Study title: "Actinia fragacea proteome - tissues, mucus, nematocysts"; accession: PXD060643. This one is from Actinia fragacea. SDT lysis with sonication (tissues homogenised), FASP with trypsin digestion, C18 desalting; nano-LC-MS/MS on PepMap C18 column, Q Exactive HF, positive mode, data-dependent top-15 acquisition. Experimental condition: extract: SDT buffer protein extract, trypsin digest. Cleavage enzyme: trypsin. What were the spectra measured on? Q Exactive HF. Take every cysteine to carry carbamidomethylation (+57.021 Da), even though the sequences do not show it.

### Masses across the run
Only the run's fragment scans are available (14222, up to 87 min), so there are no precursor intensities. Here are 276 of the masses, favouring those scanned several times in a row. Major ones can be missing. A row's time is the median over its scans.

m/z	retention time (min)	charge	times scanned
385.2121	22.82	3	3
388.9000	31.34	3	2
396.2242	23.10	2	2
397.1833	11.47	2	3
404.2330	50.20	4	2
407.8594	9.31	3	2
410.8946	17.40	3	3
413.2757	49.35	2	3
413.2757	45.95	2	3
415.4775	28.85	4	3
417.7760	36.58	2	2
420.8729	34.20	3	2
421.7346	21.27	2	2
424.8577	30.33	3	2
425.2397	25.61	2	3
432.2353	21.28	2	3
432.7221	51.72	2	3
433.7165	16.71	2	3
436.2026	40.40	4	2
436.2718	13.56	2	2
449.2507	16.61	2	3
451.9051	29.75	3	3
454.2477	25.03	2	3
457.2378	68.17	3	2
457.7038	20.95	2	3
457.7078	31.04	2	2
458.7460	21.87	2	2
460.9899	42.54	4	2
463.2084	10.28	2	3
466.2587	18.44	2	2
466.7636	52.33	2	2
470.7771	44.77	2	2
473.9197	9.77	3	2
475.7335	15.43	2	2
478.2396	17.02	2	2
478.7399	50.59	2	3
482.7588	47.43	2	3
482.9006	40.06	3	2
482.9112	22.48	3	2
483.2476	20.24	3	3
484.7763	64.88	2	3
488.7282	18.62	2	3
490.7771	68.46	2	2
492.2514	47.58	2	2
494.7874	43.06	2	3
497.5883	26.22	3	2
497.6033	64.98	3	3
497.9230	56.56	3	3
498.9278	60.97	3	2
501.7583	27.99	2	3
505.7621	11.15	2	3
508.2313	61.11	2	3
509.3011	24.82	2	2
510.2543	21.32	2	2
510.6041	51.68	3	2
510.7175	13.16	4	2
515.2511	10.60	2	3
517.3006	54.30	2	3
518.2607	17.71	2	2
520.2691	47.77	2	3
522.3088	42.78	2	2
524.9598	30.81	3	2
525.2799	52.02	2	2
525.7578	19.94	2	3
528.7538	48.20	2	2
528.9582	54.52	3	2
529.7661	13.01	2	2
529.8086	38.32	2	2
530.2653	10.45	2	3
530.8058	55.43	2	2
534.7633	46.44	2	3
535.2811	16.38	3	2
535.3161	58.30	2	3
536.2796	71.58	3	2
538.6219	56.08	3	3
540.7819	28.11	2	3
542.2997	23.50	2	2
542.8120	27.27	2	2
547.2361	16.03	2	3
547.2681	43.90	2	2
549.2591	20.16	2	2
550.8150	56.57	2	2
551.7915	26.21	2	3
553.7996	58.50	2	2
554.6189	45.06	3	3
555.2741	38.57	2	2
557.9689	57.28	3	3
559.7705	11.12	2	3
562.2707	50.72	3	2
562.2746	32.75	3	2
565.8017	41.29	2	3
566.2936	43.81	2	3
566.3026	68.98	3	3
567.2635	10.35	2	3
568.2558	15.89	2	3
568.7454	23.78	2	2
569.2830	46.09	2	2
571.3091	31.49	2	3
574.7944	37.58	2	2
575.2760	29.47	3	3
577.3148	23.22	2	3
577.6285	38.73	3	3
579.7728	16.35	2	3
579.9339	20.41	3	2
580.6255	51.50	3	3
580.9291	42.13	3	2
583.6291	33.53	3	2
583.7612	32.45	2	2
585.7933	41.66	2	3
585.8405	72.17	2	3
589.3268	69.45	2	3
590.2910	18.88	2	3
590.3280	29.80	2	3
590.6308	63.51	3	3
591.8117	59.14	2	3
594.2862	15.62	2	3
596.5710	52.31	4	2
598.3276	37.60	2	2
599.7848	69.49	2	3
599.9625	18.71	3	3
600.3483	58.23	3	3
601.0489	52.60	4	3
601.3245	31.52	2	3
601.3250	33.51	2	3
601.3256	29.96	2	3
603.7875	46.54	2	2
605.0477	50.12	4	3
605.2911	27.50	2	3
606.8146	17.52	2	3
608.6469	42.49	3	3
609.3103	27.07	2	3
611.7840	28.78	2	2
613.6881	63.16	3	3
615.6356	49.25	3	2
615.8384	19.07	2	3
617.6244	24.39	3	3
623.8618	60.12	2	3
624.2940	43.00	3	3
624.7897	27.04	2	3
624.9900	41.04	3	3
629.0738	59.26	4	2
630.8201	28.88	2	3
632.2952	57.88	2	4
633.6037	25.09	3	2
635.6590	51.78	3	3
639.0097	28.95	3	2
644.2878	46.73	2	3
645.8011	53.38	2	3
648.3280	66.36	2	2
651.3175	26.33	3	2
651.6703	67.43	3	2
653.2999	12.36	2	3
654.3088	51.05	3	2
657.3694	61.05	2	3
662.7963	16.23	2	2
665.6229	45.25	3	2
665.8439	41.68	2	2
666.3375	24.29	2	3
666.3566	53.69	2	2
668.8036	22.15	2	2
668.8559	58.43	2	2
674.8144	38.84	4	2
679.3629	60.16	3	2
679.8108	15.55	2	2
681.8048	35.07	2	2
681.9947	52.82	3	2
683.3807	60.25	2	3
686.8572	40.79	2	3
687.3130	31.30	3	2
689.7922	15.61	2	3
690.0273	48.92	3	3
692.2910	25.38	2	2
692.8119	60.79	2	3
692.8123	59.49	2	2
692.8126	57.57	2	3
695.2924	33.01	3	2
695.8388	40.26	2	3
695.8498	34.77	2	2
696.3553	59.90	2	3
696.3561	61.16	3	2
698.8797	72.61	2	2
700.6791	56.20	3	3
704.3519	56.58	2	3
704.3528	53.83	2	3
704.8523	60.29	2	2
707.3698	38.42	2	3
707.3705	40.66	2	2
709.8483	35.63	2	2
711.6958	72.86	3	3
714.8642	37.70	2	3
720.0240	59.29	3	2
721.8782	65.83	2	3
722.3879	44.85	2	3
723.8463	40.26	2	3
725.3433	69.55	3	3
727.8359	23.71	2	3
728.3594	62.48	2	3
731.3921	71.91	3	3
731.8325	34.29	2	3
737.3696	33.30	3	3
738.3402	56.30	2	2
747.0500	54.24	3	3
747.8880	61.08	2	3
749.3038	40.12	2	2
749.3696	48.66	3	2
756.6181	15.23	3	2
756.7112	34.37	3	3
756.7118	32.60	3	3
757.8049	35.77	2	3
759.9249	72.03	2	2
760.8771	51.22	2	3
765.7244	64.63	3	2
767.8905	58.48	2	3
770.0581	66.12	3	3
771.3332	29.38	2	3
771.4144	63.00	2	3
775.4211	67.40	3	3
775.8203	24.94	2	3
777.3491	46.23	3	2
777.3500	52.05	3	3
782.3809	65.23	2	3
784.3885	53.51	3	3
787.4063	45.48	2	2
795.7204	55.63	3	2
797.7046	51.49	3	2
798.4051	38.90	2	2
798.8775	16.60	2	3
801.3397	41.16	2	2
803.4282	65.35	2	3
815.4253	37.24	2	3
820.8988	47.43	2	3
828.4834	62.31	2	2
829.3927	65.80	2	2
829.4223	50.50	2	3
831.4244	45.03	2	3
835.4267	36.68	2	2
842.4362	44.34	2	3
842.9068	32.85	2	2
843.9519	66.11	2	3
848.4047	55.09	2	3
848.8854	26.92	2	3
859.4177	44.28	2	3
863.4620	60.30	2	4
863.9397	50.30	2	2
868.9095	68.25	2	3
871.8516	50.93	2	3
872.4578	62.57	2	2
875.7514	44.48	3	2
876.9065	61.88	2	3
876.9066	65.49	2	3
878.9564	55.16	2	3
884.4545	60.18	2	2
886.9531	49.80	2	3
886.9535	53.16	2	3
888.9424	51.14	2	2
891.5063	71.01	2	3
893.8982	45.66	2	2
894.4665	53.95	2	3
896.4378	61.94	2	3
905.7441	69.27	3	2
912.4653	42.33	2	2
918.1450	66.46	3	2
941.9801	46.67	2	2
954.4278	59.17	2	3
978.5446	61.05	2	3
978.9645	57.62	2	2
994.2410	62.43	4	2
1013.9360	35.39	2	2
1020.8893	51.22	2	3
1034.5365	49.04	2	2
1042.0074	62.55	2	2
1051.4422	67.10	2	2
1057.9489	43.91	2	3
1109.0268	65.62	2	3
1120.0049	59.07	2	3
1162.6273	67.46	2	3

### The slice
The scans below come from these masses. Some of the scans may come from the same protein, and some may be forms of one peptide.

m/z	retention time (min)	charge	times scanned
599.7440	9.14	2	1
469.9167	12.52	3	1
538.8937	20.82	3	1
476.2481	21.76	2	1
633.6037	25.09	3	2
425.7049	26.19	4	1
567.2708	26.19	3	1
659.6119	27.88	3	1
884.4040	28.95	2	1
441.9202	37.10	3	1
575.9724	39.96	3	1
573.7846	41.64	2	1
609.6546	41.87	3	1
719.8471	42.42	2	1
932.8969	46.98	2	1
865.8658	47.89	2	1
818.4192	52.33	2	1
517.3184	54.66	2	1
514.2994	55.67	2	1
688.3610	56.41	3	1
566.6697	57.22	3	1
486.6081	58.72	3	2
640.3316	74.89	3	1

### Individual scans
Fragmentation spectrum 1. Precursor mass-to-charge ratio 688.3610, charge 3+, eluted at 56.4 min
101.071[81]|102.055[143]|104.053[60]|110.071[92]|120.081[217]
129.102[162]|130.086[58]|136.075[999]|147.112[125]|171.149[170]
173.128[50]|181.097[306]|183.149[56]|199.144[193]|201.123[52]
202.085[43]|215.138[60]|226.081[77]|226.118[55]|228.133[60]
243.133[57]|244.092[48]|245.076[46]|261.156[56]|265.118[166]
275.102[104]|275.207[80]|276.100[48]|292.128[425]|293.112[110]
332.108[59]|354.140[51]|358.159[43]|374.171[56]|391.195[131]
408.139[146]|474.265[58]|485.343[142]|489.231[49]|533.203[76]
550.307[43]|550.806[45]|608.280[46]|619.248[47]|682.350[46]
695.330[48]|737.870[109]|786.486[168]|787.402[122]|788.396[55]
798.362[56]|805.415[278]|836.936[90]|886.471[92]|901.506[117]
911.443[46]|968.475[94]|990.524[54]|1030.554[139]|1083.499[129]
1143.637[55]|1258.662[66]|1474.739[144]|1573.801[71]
Ions assigned:
147.112: y1 +K
275.207: y2 +K
485.343: y4 +PI
786.486: y7 +GPF
901.506: y8 +D
1030.554: y9 +E
1143.637: y10 +L
1258.662: y11 +D
1474.739: y13 +SE
737.870: y13++
1573.801: y14 +V
787.402: y14++
836.936: y15++ +V
886.471: y16++ +V
292.128: b2 +YQ
391.195: b3 +V
805.415: b7
129.102: y1-H2O
130.086: y1-NH3
275.102: b2-NH3
374.171: b3-NH3
682.350: parent-H2O+++
171.149: internal VV-CO
199.144: internal VV
215.138: internal LE-CO
228.133: internal QV
243.133: internal LE
245.076: internal ED
332.108: internal SED
358.159: internal EDL
101.071: immonium Q
102.055: immonium E
120.081: immonium F
136.075: immonium Y
Interpretation: YQVVVSEDLEDGPFPIKK (almost certain)
Source protein: Hemicentin-2-like (LOC116303020, A0A6P8IN86, Actinia tenebrosa)

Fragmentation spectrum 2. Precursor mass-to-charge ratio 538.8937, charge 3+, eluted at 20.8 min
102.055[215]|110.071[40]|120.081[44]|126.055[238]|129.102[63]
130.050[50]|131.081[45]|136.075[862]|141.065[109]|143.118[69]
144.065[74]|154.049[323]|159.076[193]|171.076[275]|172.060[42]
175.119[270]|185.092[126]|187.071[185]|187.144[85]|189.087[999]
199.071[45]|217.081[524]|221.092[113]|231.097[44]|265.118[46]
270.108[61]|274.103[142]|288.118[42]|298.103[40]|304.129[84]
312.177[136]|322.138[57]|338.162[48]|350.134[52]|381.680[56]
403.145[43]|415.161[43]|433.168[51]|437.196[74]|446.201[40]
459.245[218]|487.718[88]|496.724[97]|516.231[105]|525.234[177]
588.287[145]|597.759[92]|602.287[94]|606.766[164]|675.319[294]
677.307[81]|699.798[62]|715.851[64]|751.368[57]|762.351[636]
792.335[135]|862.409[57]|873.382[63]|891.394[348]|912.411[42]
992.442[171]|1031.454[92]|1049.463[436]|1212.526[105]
Ions assigned:
175.119: y1 +R
312.177: y2 +H
459.245: y3 +F
588.287: y4 +E
675.319: y5 +S
338.162: y5++
762.351: y6 +S
381.680: y6++
891.394: y7 +E
446.201: y7++
992.442: y8 +T
496.724: y8++
1049.463: y9 +G
525.234: y9++
1212.526: y10 +Y
606.766: y10++
699.798: y12++ +GE
217.081: b2 +SE
274.103: b3 +G
403.145: b4 +E
873.382: y7-H2O
437.196: y7-H2O++
487.718: y8-H2O++
1031.454: y9-H2O
516.231: y9-H2O++
597.759: y10-H2O++
199.071: b2-H2O
189.087: a2
131.081: internal GT-CO
141.065: internal GT-H2O
159.076: internal GT
187.071: internal EG
221.092: internal YG
231.097: internal TE
270.108: internal GTE-H2O
288.118: internal GTE
304.129: internal YGT-H2O
322.138: internal YGT
350.134: internal GEY
102.055: immonium E
110.071: immonium H
120.081: immonium F
136.075: immonium Y
Interpretation: SEGEYGTESSEFHR (almost certain)
Source protein: Heat shock protein beta-6-like (LOC116303826, A0A6P8IQR8, Actinia tenebrosa)

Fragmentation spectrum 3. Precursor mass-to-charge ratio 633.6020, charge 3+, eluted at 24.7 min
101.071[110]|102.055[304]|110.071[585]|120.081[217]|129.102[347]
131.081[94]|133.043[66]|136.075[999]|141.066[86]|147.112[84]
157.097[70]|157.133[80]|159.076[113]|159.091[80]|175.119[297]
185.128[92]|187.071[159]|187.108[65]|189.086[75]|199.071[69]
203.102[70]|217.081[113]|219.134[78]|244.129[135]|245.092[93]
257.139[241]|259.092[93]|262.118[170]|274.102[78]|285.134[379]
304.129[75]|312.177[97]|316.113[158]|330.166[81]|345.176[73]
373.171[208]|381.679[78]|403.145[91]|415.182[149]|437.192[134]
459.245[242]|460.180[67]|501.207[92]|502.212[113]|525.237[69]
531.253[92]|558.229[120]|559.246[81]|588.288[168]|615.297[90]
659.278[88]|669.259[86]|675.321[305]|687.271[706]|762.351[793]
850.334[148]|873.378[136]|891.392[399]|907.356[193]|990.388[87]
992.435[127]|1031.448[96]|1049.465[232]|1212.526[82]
Compared with scan 2, this peptide measures about 284.12 Da heavier. Shared peaks include that scan's y5, y6, y6++, y7, y8, y9, y9++ and y10. Shifted by that mass: scan 2's b2 to 501.207 (b4 here), b3 to 558.229 (b5 here), b4 to 687.271 (b6 here).
Ions assigned:
175.119: y1 +R
312.177: y2 +H
459.245: y3 +F
588.288: y4 +E
675.321: y5 +S
762.351: y6 +S
381.679: y6++
891.392: y7 +E
992.435: y8 +T
1049.465: y9 +G
525.237: y9++
1212.526: y10 +Y
285.134: b2 +HF
501.207: b4 +SE
558.229: b5 +G
687.271: b6 +E
850.334: b7 +Y
907.356: b8 +G
873.378: y7-H2O
437.192: y7-H2O++
1031.448: y9-H2O
669.259: b6-H2O
990.388: b9-H2O
257.139: a2
659.278: a6
131.081: internal GT-CO
141.066: internal GT-H2O
159.076: internal GT
187.071: internal EG
189.086: internal SE-CO
199.071: internal SE-H2O
217.081: internal SE
274.102: internal SEG
316.113: internal EGE
403.145: internal SEGE
102.055: immonium E
110.071: immonium H
120.081: immonium F
136.075: immonium Y
Interpretation: HFSEGEYGTESSEFHR (almost certain)
Source protein: Heat shock protein beta-6-like (LOC116303826, A0A6P8IQR8, Actinia tenebrosa)

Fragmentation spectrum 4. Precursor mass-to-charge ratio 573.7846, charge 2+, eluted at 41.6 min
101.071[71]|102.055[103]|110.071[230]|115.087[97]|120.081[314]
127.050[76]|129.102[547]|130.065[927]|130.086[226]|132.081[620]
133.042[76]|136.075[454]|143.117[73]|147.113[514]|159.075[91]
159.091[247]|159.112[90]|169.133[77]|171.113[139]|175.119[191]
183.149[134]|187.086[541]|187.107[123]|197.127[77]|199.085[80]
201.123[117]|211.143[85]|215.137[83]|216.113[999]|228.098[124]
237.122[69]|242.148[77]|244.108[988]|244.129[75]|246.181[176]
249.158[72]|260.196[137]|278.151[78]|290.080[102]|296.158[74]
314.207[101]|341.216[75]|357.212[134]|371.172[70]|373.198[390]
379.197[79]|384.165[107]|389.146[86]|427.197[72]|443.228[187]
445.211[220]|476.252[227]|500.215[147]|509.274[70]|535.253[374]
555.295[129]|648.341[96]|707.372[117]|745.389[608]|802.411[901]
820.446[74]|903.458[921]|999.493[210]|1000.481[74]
Ions assigned:
147.113: y1 +K
246.181: y2 +V
535.253: y4 +CE
648.341: y5 +L
745.389: y6 +P
373.198: y6++
802.411: y7 +G
903.458: y8 +T
244.108: b2 +GW
129.102: y1-H2O
130.086: y1-NH3
357.212: y3-H2O
443.228: y8-H2O++
384.165: b4-H2O
216.113: a2
159.075: internal TG
183.149: internal PL-CO
211.143: internal PL
290.080: internal CE
371.172: internal PLC
389.146: internal CEV
500.215: internal PLCE
102.055: immonium E
133.042: immonium C(cam)
159.091: immonium W
Interpretation: GWTGPLCEVK (almost certain)
Source protein: Fibropellin-1-like (LOC116299776, A0A6P8I8G8, Actinia tenebrosa)

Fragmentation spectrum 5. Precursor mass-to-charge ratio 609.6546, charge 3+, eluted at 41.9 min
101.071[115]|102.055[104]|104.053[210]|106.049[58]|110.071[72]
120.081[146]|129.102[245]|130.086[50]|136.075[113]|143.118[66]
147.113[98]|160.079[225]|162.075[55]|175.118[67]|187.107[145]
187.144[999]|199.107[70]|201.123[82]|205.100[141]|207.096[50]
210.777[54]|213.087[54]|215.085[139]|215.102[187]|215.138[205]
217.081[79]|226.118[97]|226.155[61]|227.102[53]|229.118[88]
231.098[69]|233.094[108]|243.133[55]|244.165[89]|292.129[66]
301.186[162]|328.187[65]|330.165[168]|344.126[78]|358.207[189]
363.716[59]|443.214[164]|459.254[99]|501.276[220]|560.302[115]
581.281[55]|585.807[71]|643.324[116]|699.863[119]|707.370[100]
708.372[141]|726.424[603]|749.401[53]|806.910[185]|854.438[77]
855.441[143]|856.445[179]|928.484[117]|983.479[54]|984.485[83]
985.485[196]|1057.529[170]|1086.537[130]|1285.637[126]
Ions assigned:
175.118: y1 +R
501.276: y4 +PQT
726.424: y6 +PK
363.716: y6++
928.484: y8 +SD
1057.529: y9 +E
585.807: y10++ +I
1285.637: y11 +D
643.324: y11++
699.863: y12++ +I
749.401: y13++ +V
806.910: y14++ +D
215.138: b2 +TI
330.165: b3 +D
187.144: a2
328.187: internal IDV
443.214: internal DVID
101.071: immonium Q
102.055: immonium E
Interpretation: TIDVIDIESDPKPQTR (almost certain)
Source protein: Antho-RFamide neuropeptides type 2-like isoform X1 (LOC116295815, A0A6P8I4A8, Actinia tenebrosa)
Likely also present: MTEFFTTGPGK, charge 2, m/z 608.29; its peaks: y1 147.113, b2 233.094, y3 301.186, y4 358.207, y5 459.254, y6 560.302, y7 707.370, y8 854.438, y9 983.479

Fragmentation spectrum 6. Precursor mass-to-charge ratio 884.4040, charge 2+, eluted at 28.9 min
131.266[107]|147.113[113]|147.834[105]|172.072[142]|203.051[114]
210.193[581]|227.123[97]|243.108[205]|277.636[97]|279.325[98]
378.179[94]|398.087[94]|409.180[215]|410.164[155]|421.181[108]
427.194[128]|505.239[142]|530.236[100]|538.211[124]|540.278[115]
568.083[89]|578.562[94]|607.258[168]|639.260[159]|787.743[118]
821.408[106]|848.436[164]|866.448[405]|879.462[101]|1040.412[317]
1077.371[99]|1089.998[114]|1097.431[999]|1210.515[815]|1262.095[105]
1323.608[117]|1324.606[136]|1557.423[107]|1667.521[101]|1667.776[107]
Ions assigned:
147.113: y1 +K
378.179: y3 +CA
538.211: y4 +C
639.260: y5 +T
1040.412: y10
1097.431: y11 +G
1210.515: y12 +I
1323.608: y13 +I
172.072: b2 +NG
243.108: b3 +A
427.194: b5-H2O
540.278: b6-H2O
1324.606: y13 iso1
Interpretation: NGATTIIGGGDTATCCAK (almost certain)
Source protein: Phosphoglycerate kinase (LOC116299999, A0A6P8IBD6, Actinia tenebrosa)

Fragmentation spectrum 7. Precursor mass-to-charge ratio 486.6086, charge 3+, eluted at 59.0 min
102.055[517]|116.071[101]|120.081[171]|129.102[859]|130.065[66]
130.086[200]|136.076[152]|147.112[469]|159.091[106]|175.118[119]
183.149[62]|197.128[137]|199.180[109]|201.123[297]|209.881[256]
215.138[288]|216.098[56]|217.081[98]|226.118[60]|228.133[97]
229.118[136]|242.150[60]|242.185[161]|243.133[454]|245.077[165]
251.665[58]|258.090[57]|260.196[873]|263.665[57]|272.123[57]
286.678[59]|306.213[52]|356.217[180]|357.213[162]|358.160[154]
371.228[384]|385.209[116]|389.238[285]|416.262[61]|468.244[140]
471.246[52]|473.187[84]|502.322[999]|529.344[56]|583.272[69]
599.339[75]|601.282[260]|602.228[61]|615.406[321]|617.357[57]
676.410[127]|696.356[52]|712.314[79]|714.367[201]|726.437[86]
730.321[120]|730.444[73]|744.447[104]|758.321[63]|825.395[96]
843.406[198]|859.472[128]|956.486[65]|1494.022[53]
Ions assigned: -
Interpretation: no reliable match

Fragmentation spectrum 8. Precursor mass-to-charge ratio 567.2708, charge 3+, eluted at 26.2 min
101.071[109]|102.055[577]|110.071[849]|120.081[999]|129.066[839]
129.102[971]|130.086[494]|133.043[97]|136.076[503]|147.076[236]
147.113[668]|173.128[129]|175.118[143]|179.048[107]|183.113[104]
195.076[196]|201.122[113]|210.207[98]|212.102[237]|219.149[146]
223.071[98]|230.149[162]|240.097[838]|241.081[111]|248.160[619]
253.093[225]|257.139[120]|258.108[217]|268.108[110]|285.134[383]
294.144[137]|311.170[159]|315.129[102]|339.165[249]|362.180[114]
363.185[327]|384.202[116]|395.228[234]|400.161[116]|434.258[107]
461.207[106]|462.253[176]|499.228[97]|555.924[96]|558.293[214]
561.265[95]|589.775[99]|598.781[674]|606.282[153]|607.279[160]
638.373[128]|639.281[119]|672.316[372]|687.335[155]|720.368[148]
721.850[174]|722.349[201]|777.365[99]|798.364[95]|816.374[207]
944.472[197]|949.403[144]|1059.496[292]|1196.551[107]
Ions assigned:
147.113: y1 +K
248.160: y2 +T
395.228: y3 +F
558.293: y4 +Y
687.335: y5 +E
816.374: y6 +E
944.472: y7 +K
1059.496: y8 +D
1196.551: y9 +H
598.781: y9++
672.316: y10++ +F
721.850: y11++ +V
258.108: b2 +EQ
129.102: y1-H2O
130.086: y1-NH3
230.149: y2-H2O
798.364: y6-H2O
589.775: y9-H2O++
777.365: y12-NH3++
240.097: b2-H2O
241.081: b2-NH3
339.165: b3-H2O
102.055: a1
561.265: parent-H2O+++
253.093: internal HD
257.139: internal FH-CO
285.134: internal FH
384.202: internal VFH
400.161: internal FHD
499.228: internal VFHD
101.071: immonium Q
110.071: immonium H
120.081: immonium F
136.076: immonium Y
722.349: y11++ iso1
Interpretation: EQVFHDKEEYFTK (almost certain)
Source protein: a variant or close relative of Uncharacterized protein LOC116299663 (LOC116299663, A0A6P8IDF9, Actinia tenebrosa)

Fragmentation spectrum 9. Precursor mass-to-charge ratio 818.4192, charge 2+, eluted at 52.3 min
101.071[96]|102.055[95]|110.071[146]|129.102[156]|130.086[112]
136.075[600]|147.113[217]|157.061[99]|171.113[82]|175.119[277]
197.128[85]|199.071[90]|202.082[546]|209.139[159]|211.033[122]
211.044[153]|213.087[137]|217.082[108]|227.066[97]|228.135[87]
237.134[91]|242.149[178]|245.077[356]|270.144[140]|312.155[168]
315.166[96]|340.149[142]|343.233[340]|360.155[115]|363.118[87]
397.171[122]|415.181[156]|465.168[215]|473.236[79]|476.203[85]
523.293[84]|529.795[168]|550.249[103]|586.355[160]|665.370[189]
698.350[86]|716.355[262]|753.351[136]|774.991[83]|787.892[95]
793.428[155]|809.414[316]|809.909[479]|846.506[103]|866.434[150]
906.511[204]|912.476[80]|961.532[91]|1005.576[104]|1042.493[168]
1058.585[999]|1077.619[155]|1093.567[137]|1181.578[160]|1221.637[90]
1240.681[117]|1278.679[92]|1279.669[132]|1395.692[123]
Ions assigned:
147.113: y1 +K
343.233: y3 +PV
586.355: y5 +KD
846.506: y7 +FI
961.532: y8 +D
1058.585: y9 +P
529.795: y9++
1221.637: y10 +Y
1278.679: y11 +G
245.077: b2 +ED
415.181: b4 +IG
129.102: y1-H2O
130.086: y1-NH3
227.066: b2-H2O
340.149: b3-H2O
397.171: b4-H2O
102.055: a1
217.082: a2
809.414: parent-H2O++
809.909: parent-NH3++
171.113: internal IG
197.128: internal PV
213.087: internal PD
312.155: internal DPV
360.155: internal PDF
473.236: internal PDFI
716.355: internal PDFIKD
136.075: immonium Y
Interpretation: EDIGYPDFIKDPVK (almost certain)
Source protein: Neprilysin-like (LOC116290885, A0A6P8HBR9, Actinia tenebrosa)

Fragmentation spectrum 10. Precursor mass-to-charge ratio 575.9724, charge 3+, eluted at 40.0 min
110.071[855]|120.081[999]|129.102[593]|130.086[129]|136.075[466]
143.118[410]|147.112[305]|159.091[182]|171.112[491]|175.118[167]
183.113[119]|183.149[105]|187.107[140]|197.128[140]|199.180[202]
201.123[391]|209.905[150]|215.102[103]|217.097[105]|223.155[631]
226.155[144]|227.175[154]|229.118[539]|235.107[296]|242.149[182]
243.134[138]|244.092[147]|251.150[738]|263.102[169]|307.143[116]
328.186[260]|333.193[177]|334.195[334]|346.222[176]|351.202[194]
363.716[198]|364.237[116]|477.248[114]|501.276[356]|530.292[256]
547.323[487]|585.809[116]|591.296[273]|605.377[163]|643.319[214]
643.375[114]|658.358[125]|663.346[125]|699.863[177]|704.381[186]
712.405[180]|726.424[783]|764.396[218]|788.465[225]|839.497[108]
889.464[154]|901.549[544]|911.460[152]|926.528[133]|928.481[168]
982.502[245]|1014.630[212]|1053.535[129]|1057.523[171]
Against scan 5, this peptide measures about 101.05 Da lighter. Shared peaks include that scan's y4, y6, y6++, y8, y9, y10++, y11++ and y12++. Moved by the same mass: scan 5's b3 to 229.118 (b2 here).
Ions assigned:
175.118: y1 +R
501.276: y4 +PQT
726.424: y6 +PK
363.716: y6++
928.481: y8 +SD
1057.523: y9 +E
585.809: y10++ +I
643.319: y11++ +D
699.863: y12++ +I
229.118: b2 +ID
328.186: b3 +V
911.460: y8-NH3
201.123: a2
Interpretation: IDVIDIESDPKPQTR (almost certain)
Source protein: Antho-RFamide neuropeptides type 2-like isoform X1 (LOC116295815, A0A6P8I4A8, Actinia tenebrosa)

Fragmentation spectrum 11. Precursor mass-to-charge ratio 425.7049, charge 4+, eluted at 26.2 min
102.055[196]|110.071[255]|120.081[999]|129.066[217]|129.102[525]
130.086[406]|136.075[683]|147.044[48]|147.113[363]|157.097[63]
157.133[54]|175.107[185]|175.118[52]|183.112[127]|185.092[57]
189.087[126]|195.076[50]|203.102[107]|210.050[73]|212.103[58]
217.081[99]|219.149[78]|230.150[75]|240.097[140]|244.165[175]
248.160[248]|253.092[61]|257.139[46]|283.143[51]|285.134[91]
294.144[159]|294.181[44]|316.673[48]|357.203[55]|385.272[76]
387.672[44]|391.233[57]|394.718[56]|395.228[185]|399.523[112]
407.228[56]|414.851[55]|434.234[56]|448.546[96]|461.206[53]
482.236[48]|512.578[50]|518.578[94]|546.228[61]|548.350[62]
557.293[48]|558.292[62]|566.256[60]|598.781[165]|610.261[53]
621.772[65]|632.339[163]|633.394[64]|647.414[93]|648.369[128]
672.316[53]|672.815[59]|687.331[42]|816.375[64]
Same neutral mass as scan 8, in a different charge state and at about the same time. Shared peaks include scan 8's y1, y2, y3, y4, y5, y6, y9++ and y10++.
Ions assigned:
147.113: y1 +K
248.160: y2 +T
395.228: y3 +F
558.292: y4 +Y
687.331: y5 +E
816.375: y6 +E
598.781: y9++ +HDK
399.523: y9+++
672.316: y10++ +F
448.546: y10+++
129.102: y1-H2O
130.086: y1-NH3
230.150: y2-H2O
240.097: b2-H2O
102.055: a1
253.092: internal HD
257.139: internal FH-CO
285.134: internal FH
110.071: immonium H
120.081: immonium F
136.075: immonium Y
672.815: y10++ iso1
Interpretation: EQVFHDKEEYFTK (almost certain)
Source protein: a variant or close relative of Uncharacterized protein LOC116299663 (LOC116299663, A0A6P8IDF9, Actinia tenebrosa)

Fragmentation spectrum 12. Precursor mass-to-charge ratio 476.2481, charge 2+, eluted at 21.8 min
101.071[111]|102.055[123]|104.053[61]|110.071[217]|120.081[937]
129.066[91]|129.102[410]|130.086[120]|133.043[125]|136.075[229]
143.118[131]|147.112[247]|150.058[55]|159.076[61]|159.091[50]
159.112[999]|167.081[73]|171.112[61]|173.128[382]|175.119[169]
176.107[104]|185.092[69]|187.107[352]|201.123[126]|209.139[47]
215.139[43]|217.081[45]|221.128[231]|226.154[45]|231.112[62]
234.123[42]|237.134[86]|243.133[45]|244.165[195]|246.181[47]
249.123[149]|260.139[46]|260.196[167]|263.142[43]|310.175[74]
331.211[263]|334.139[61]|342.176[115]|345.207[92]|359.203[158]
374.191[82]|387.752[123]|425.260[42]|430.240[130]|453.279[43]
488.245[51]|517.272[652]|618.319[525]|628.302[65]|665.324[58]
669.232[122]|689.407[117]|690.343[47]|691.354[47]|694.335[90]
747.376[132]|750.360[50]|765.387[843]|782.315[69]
Ions assigned:
175.119: y1 +R
359.203: y3 +PS
430.240: y4 +A
517.272: y5 +S
618.319: y6 +T
765.387: y7 +F
187.107: b2 +SV
690.343: b7
342.176: y3-NH3
747.376: y7-H2O
374.191: y7-H2O++
159.112: a2
159.076: internal SA
167.081: internal PS-H2O
185.092: internal PS
221.128: internal FT-CO
231.112: internal FT-H2O
249.123: internal FT
120.081: immonium F
Interpretation: SVFTSAPSR (almost certain)
Source protein: Uncharacterized protein LOC116302021 isoform X1 (LOC116302021, A0A6P8IJU7, Actinia tenebrosa)

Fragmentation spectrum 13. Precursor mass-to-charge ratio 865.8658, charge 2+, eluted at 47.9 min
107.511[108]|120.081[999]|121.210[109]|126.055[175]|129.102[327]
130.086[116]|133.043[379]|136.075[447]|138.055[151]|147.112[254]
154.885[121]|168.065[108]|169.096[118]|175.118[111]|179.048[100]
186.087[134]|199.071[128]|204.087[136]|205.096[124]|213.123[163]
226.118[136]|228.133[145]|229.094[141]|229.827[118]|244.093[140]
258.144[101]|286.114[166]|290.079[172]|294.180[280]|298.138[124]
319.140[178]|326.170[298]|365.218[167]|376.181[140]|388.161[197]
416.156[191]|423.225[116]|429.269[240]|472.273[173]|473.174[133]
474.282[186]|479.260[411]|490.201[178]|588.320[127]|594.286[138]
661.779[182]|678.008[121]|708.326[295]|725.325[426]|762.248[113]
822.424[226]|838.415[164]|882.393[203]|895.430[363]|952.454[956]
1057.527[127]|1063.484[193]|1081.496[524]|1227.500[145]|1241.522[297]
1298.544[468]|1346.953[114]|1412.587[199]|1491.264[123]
Ions assigned:
147.112: y1 +K
294.180: y2 +F
365.218: y3 +A
479.260: y4 +N
594.286: y5 +D
725.325: y6 +M
838.415: y7 +L
895.430: y8 +G
952.454: y9 +G
1081.496: y10 +E
1241.522: y11 +C
1298.544: y12 +G
1412.587: y13 +N
205.096: b2 +FG
319.140: b3 +N
490.201: b5 +NG
129.102: y1-H2O
130.086: y1-NH3
1063.484: y10-H2O
416.156: b4-NH3
473.174: b5-NH3
762.248: b7-NH3
186.087: internal NA
228.133: internal GGL
229.094: internal NN
244.093: internal EGG
286.114: internal GNN
290.079: internal CE
120.081: immonium F
133.043: immonium C(cam)
Interpretation: FGNNGCEGGLMDNAFK (almost certain)
Source protein: Cathepsin L1-like (LOC116305713, A0A6P8J027, Actinia tenebrosa)

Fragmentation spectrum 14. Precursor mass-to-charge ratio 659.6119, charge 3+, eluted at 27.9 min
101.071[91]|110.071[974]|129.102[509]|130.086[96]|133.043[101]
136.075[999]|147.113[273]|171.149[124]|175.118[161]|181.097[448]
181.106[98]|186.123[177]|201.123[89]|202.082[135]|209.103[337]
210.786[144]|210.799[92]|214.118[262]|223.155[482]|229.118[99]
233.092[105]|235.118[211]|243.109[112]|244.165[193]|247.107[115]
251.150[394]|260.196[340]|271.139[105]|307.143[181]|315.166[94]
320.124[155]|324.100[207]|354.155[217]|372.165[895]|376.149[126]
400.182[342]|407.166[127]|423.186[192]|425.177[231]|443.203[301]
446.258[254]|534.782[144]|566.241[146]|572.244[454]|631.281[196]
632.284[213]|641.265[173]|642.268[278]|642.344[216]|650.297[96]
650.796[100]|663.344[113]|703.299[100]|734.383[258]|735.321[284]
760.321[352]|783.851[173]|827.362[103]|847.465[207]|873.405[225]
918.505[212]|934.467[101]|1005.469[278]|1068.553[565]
Ions assigned:
147.113: y1 +K
307.143: y2 +C
566.241: y4 +CV
703.299: y5 +H
760.321: y6 +G
873.405: y7 +L
631.281: y10++ +DCI
735.321: y12++ +HA
783.851: y13++ +P
827.362: y14++ +S
324.100: b2 +YC
129.102: y1-H2O
130.086: y1-NH3
110.071: immonium H
133.043: immonium C(cam)
136.075: immonium Y
Interpretation: YCSPHADCILGHCVCK (almost certain)
Source protein: Fibropellin-1-like (LOC116299776, A0A6P8I8G8, Actinia tenebrosa)

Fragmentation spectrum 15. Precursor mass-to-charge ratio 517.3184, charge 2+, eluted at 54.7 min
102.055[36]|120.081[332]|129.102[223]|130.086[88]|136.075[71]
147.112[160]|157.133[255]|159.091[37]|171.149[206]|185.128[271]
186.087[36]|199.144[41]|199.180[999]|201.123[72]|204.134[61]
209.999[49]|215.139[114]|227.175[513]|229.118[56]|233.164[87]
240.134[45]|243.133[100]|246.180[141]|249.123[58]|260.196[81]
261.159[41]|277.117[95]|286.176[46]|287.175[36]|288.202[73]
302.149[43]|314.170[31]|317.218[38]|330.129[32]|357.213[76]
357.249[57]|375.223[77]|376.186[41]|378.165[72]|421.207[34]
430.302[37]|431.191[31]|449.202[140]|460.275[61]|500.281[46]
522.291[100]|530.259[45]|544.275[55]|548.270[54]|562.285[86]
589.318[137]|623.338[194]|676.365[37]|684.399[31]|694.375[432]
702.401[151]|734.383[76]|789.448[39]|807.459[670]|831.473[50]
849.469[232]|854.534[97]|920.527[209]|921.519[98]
Ions assigned:
147.112: y1 +K
246.180: y2 +V
375.223: y3 +E
522.291: y4 +F
623.338: y5 +T
694.375: y6 +A
807.459: y7 +I
227.175: b2 +IL
129.102: y1-H2O
130.086: y1-NH3
357.213: y3-H2O
676.365: y6-H2O
789.448: y7-H2O
199.180: a2
157.133: internal IA-CO
185.128: internal IA
201.123: internal EV-CO
229.118: internal EV
249.123: internal TF
277.117: internal FE
286.176: internal IAT
376.186: internal FEV
378.165: internal TFE
449.202: internal ATFE
102.055: immonium E
120.081: immonium F
Interpretation: ILIATFEVK (almost certain)
Source protein: Heat shock protein beta-6-like (LOC116303826, A0A6P8IQR8, Actinia tenebrosa)

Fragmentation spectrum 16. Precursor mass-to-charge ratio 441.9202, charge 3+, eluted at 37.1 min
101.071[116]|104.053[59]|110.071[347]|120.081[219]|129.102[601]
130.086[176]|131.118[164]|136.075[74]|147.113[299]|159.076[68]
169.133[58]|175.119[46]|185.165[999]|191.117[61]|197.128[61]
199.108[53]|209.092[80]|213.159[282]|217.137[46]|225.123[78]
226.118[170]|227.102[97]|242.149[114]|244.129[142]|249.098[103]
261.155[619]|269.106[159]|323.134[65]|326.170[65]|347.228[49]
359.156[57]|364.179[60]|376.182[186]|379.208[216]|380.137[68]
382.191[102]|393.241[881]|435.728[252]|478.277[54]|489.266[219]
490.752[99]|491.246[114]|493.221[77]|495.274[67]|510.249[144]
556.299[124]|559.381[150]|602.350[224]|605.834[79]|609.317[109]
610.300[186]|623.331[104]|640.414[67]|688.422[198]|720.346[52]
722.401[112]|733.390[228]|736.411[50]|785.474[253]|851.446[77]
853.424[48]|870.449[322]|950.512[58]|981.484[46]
Ions assigned:
147.113: y1 +K
261.155: y2 +N
376.182: y3 +D
489.266: y4 +I
602.350: y5 +I
733.390: y6 +M
870.449: y7 +H
435.728: y7++
556.299: y9++ +LQ
605.834: y10++ +V
213.159: b2 +IV
722.401: b6
129.102: y1-H2O
130.086: y1-NH3
244.129: y2-NH3
359.156: y3-NH3
853.424: y7-NH3
981.484: y8-NH3
490.752: y8-H2O++
491.246: y8-NH3++
185.165: a2
242.149: internal LQ
269.106: internal HM
379.208: internal LQH
382.191: internal HMI
478.277: internal VLQH
495.274: internal HMII
510.249: internal LQHM
101.071: immonium Q
104.053: immonium M
110.071: immonium H
Interpretation: IVLQHMIIDNK (almost certain)
Source protein: Uncharacterized protein LOC116299663 (LOC116299663, A0A6P8IDF9, Actinia tenebrosa)

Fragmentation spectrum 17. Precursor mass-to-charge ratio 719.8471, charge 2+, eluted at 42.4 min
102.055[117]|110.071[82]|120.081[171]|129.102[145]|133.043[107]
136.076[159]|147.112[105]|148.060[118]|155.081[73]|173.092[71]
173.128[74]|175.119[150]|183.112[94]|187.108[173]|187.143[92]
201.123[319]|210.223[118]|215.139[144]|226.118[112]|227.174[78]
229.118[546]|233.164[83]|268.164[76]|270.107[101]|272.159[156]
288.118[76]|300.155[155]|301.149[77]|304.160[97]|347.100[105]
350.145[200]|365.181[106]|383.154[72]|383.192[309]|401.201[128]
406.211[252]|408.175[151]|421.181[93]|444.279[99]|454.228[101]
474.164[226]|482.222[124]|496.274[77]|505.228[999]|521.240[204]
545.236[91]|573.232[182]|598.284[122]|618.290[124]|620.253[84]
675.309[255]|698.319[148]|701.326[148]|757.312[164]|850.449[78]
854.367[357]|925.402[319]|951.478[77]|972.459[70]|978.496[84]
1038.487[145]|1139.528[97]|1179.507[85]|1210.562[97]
Ions assigned:
148.060: y1 +E
408.175: y3 +PY
505.228: y4 +P
620.253: y5 +D
757.312: y6 +H
854.367: y7 +P
925.402: y8 +A
1038.487: y9 +I
1139.528: y10 +T
1210.562: y11 +A
229.118: b2 +LD
300.155: b3 +A
401.201: b4 +T
383.192: b4-H2O
496.274: b5-H2O
201.123: a2
272.159: a3
155.081: internal AT-H2O
173.092: internal AT
187.143: internal TI-CO
215.139: internal TI
270.107: internal DAT-H2O
288.118: internal DAT
350.145: internal PHD
421.181: internal APHD
102.055: immonium E
110.071: immonium H
136.076: immonium Y
Interpretation: LDATIAPHDPPYE (almost certain)
Source protein: Uncharacterized protein LOC116297541 (LOC116297541, A0A6P8I287, Actinia tenebrosa)

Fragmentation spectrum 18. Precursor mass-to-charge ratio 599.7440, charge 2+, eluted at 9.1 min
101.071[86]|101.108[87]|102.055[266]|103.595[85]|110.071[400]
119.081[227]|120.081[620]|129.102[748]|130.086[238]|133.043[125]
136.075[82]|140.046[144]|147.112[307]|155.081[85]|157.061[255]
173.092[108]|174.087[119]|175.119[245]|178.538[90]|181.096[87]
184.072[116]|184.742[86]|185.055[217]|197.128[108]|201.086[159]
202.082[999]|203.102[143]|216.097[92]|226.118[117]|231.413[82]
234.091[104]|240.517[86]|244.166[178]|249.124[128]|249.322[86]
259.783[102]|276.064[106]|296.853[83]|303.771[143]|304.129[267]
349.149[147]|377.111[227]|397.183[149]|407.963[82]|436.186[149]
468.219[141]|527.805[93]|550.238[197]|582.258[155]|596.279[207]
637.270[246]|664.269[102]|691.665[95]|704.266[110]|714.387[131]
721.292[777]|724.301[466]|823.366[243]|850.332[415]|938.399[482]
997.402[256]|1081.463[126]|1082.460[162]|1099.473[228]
Ions assigned:
147.112: y1 +K
436.186: y3 +CE
664.269: y5 +NN
721.292: y6 +G
850.332: y7 +E
997.402: y8 +F
202.082: b2 +SN
349.149: b3 +F
129.102: y1-H2O
130.086: y1-NH3
704.266: y6-NH3
184.072: b2-H2O
185.055: b2-NH3
174.087: a2
101.108: immonium K
102.055: immonium E
120.081: immonium F
133.043: immonium C(cam)
Interpretation: SNFEGNNCEK (almost certain)
Source protein: Fibropellin-1-like (LOC116299776, A0A6P8I8G8, Actinia tenebrosa)

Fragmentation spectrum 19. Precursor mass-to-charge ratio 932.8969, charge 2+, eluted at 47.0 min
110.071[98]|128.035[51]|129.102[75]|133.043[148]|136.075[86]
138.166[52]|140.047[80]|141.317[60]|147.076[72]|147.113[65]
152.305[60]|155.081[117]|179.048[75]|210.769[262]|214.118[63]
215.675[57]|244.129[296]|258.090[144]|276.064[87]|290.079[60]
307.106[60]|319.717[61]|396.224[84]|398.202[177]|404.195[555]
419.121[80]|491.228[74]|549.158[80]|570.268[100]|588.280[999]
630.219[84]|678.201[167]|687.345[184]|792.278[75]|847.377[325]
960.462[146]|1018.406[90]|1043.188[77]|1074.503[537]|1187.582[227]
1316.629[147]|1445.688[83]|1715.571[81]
Ions assigned:
147.113: y1 +K
404.195: y3 +PC
491.228: y4 +S
588.280: y5 +P
687.345: y6 +V
847.377: y7 +C
960.462: y8 +L
1074.503: y9 +N
1187.582: y10 +I
1316.629: y11 +E
549.158: b5
678.201: b6 +E
1018.406: b9 +INL
129.102: y1-H2O
570.268: y5-H2O
258.090: internal PC
276.064: internal DC
290.079: internal CE
419.121: internal CEE
133.043: immonium C(cam)
Interpretation: GSDCEEINLCVPSPCK (almost certain)
Source protein: Fibropellin-1-like (LOC116299776, A0A6P8I8G8, Actinia tenebrosa)

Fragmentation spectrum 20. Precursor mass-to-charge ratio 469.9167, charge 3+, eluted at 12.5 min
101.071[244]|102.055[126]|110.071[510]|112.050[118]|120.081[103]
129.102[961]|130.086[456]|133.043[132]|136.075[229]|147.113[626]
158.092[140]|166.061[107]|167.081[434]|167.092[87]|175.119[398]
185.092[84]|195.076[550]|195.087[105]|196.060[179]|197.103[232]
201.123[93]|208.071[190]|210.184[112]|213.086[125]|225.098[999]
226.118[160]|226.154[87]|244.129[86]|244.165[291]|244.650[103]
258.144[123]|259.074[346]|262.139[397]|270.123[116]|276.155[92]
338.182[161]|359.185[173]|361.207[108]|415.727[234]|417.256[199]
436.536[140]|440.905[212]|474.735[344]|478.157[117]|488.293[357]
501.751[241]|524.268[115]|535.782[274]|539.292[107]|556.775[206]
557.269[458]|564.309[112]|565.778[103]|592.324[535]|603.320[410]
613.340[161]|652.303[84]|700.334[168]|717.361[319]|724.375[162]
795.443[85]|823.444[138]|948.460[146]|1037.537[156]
Ions assigned:
147.113: y1 +K
262.139: y2 +D
361.207: y3 +V
535.782: y10++
592.324: y11++ +L
440.905: y12+++ +H
225.098: b2 +SH
338.182: b3 +L
276.155: b5++ +GR
948.460: b9
474.735: b9++
524.268: b10++ +V
129.102: y1-H2O
130.086: y1-NH3
244.129: y2-H2O
197.103: a2
101.071: immonium Q
110.071: immonium H
Interpretation: SHLGRPDGQVVDK (almost certain)
Source protein: Phosphoglycerate kinase (LOC116299999, A0A6P8IBD6, Actinia tenebrosa)

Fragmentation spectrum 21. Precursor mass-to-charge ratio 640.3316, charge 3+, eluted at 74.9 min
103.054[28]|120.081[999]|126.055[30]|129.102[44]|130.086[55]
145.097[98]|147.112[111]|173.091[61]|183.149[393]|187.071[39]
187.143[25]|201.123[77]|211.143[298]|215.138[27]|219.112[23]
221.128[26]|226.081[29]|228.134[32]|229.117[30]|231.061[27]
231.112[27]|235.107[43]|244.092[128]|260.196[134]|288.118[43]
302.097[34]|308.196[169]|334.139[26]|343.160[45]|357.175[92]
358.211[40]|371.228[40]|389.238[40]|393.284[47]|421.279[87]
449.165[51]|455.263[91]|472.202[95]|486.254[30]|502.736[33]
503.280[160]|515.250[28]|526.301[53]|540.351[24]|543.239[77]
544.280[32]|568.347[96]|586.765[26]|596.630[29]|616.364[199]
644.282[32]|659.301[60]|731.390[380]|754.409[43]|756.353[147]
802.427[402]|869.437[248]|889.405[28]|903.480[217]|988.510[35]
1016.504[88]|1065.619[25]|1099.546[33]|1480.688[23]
Ions assigned: -
Interpretation: none found

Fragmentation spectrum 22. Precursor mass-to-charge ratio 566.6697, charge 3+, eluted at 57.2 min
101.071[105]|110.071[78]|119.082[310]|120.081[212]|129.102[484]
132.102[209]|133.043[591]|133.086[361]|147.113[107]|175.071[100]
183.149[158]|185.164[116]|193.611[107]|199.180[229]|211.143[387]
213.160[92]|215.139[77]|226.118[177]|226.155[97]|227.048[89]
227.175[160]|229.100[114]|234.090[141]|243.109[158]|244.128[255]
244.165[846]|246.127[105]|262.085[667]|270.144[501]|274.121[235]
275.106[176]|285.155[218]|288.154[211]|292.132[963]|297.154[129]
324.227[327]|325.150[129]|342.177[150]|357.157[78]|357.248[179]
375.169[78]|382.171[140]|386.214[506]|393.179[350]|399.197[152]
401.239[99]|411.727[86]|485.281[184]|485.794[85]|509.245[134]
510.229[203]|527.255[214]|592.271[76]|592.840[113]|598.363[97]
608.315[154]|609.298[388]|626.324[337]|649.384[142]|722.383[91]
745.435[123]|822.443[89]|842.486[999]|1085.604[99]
Ions assigned:
386.214: y4
193.611: y4++
485.281: y5 +V
598.363: y6 +I
745.435: y7 +F
842.486: y8 +P
485.794: y9++ +K
1085.604: y10 +D
592.840: y11++ +V
649.384: y12++ +I
175.071: b2 +SS
288.154: b3 +L
401.239: b4 +I
270.144: b3-H2O
120.081: immonium F
Interpretation: SSLIIVDKPFIVPGGR (almost certain)
Source protein: Trehalase (LOC116286713, A0A6P8H9K1, Actinia tenebrosa)

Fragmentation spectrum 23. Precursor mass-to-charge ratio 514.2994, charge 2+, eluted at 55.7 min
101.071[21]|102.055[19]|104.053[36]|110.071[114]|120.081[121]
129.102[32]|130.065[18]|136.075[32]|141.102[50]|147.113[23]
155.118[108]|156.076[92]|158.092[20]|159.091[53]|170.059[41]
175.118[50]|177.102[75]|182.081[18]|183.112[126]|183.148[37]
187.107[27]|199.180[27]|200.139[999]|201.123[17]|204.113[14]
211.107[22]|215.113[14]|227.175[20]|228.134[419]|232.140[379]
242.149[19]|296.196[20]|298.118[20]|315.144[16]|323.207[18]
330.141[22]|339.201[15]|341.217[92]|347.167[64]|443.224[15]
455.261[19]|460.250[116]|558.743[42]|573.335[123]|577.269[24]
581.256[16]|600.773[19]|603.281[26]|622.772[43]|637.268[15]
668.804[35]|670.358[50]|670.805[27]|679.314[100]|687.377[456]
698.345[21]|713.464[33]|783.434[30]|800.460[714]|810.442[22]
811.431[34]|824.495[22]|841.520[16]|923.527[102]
Ions assigned:
147.113: y1 +K
460.250: y4 +ANQ
573.335: y5 +I
687.377: y6 +N
800.460: y7 +L
228.134: b2 +VQ
341.217: b3 +L
455.261: b4 +N
129.102: y1-H2O
443.224: y4-NH3
783.434: y7-NH3
211.107: b2-NH3
323.207: b3-H2O
200.139: a2
242.149: internal QL
101.071: immonium Q
Interpretation: VQLNIANQK (about even)

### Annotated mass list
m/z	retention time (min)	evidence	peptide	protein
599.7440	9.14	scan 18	SNFEGNNCEK	Fibropellin-1-like (A0A6P8I8G8)
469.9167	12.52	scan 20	SHLGRPDGQVVDK	Phosphoglycerate kinase (A0A6P8IBD6)
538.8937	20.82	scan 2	SEGEYGTESSEFHR	Heat shock protein beta-6-like (A0A6P8IQR8)
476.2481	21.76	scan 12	SVFTSAPSR	Uncharacterized protein LOC116302021 isoform X1 (A0A6P8IJU7)
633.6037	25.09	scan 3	HFSEGEYGTESSEFHR	Heat shock protein beta-6-like (A0A6P8IQR8)
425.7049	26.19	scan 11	EQVFHDKEEYFTK	a variant or close relative of Uncharacterized protein LOC116299663 (A0A6P8IDF9)
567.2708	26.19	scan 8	EQVFHDKEEYFTK	a variant or close relative of Uncharacterized protein LOC116299663 (A0A6P8IDF9)
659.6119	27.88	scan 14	YCSPHADCILGHCVCK	Fibropellin-1-like (A0A6P8I8G8)
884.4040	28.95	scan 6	NGATTIIGGGDTATCCAK	Phosphoglycerate kinase (A0A6P8IBD6)
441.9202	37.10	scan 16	IVLQHMIIDNK	Uncharacterized protein LOC116299663 (A0A6P8IDF9)
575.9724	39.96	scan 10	IDVIDIESDPKPQTR	Antho-RFamide neuropeptides type 2-like isoform X1 (A0A6P8I4A8)
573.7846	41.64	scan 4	GWTGPLCEVK	Fibropellin-1-like (A0A6P8I8G8)
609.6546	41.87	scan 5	TIDVIDIESDPKPQTR	Antho-RFamide neuropeptides type 2-like isoform X1 (A0A6P8I4A8)
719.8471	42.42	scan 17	LDATIAPHDPPYE	Uncharacterized protein LOC116297541 (A0A6P8I287)
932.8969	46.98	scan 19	GSDCEEINLCVPSPCK	Fibropellin-1-like (A0A6P8I8G8)
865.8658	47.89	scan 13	FGNNGCEGGLMDNAFK	Cathepsin L1-like (A0A6P8J027)
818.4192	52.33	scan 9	EDIGYPDFIKDPVK	Neprilysin-like (A0A6P8HBR9)
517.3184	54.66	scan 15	ILIATFEVK	Heat shock protein beta-6-like (A0A6P8IQR8)
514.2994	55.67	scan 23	VQLNIANQK (only a guess)	-
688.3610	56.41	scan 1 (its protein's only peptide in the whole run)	YQVVVSEDLEDGPFPIKK	Hemicentin-2-like (A0A6P8IN86) (rests on one peptide)
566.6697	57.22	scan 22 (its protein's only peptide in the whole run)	SSLIIVDKPFIVPGGR	Trehalase (A0A6P8H9K1) (rests on one peptide)
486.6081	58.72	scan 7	no label	-
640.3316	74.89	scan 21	no label	-

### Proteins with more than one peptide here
- Scans 2, 3 and 15: 3 peptides of Heat shock protein beta-6-like (LOC116303826, A0A6P8IQR8, Actinia tenebrosa). These scans cover residues 6-14 and 36-51 of its 198 residues.
- Scans 4, 14, 18 and 19: 4 peptides of Fibropellin-1-like (LOC116299776, A0A6P8I8G8, Actinia tenebrosa). These scans cover residues 203-218, 383-398, 438-447 and 474-483 of its 794 residues.
- Scans 5 and 10: 2 peptides of Antho-RFamide neuropeptides type 2-like isoform X1 (LOC116295815, A0A6P8I4A8, Actinia tenebrosa). These scans cover residues 371-386 of its 416 residues.
- Scans 6 and 20: 2 peptides of Phosphoglycerate kinase (LOC116299999, A0A6P8IBD6, Actinia tenebrosa). These scans cover residues 61-73 and 363-380 of its 418 residues.
- Scans 8, 11 and 16: 2 peptides of Uncharacterized protein LOC116299663 (LOC116299663, A0A6P8IDF9, Actinia tenebrosa) or of its close relatives.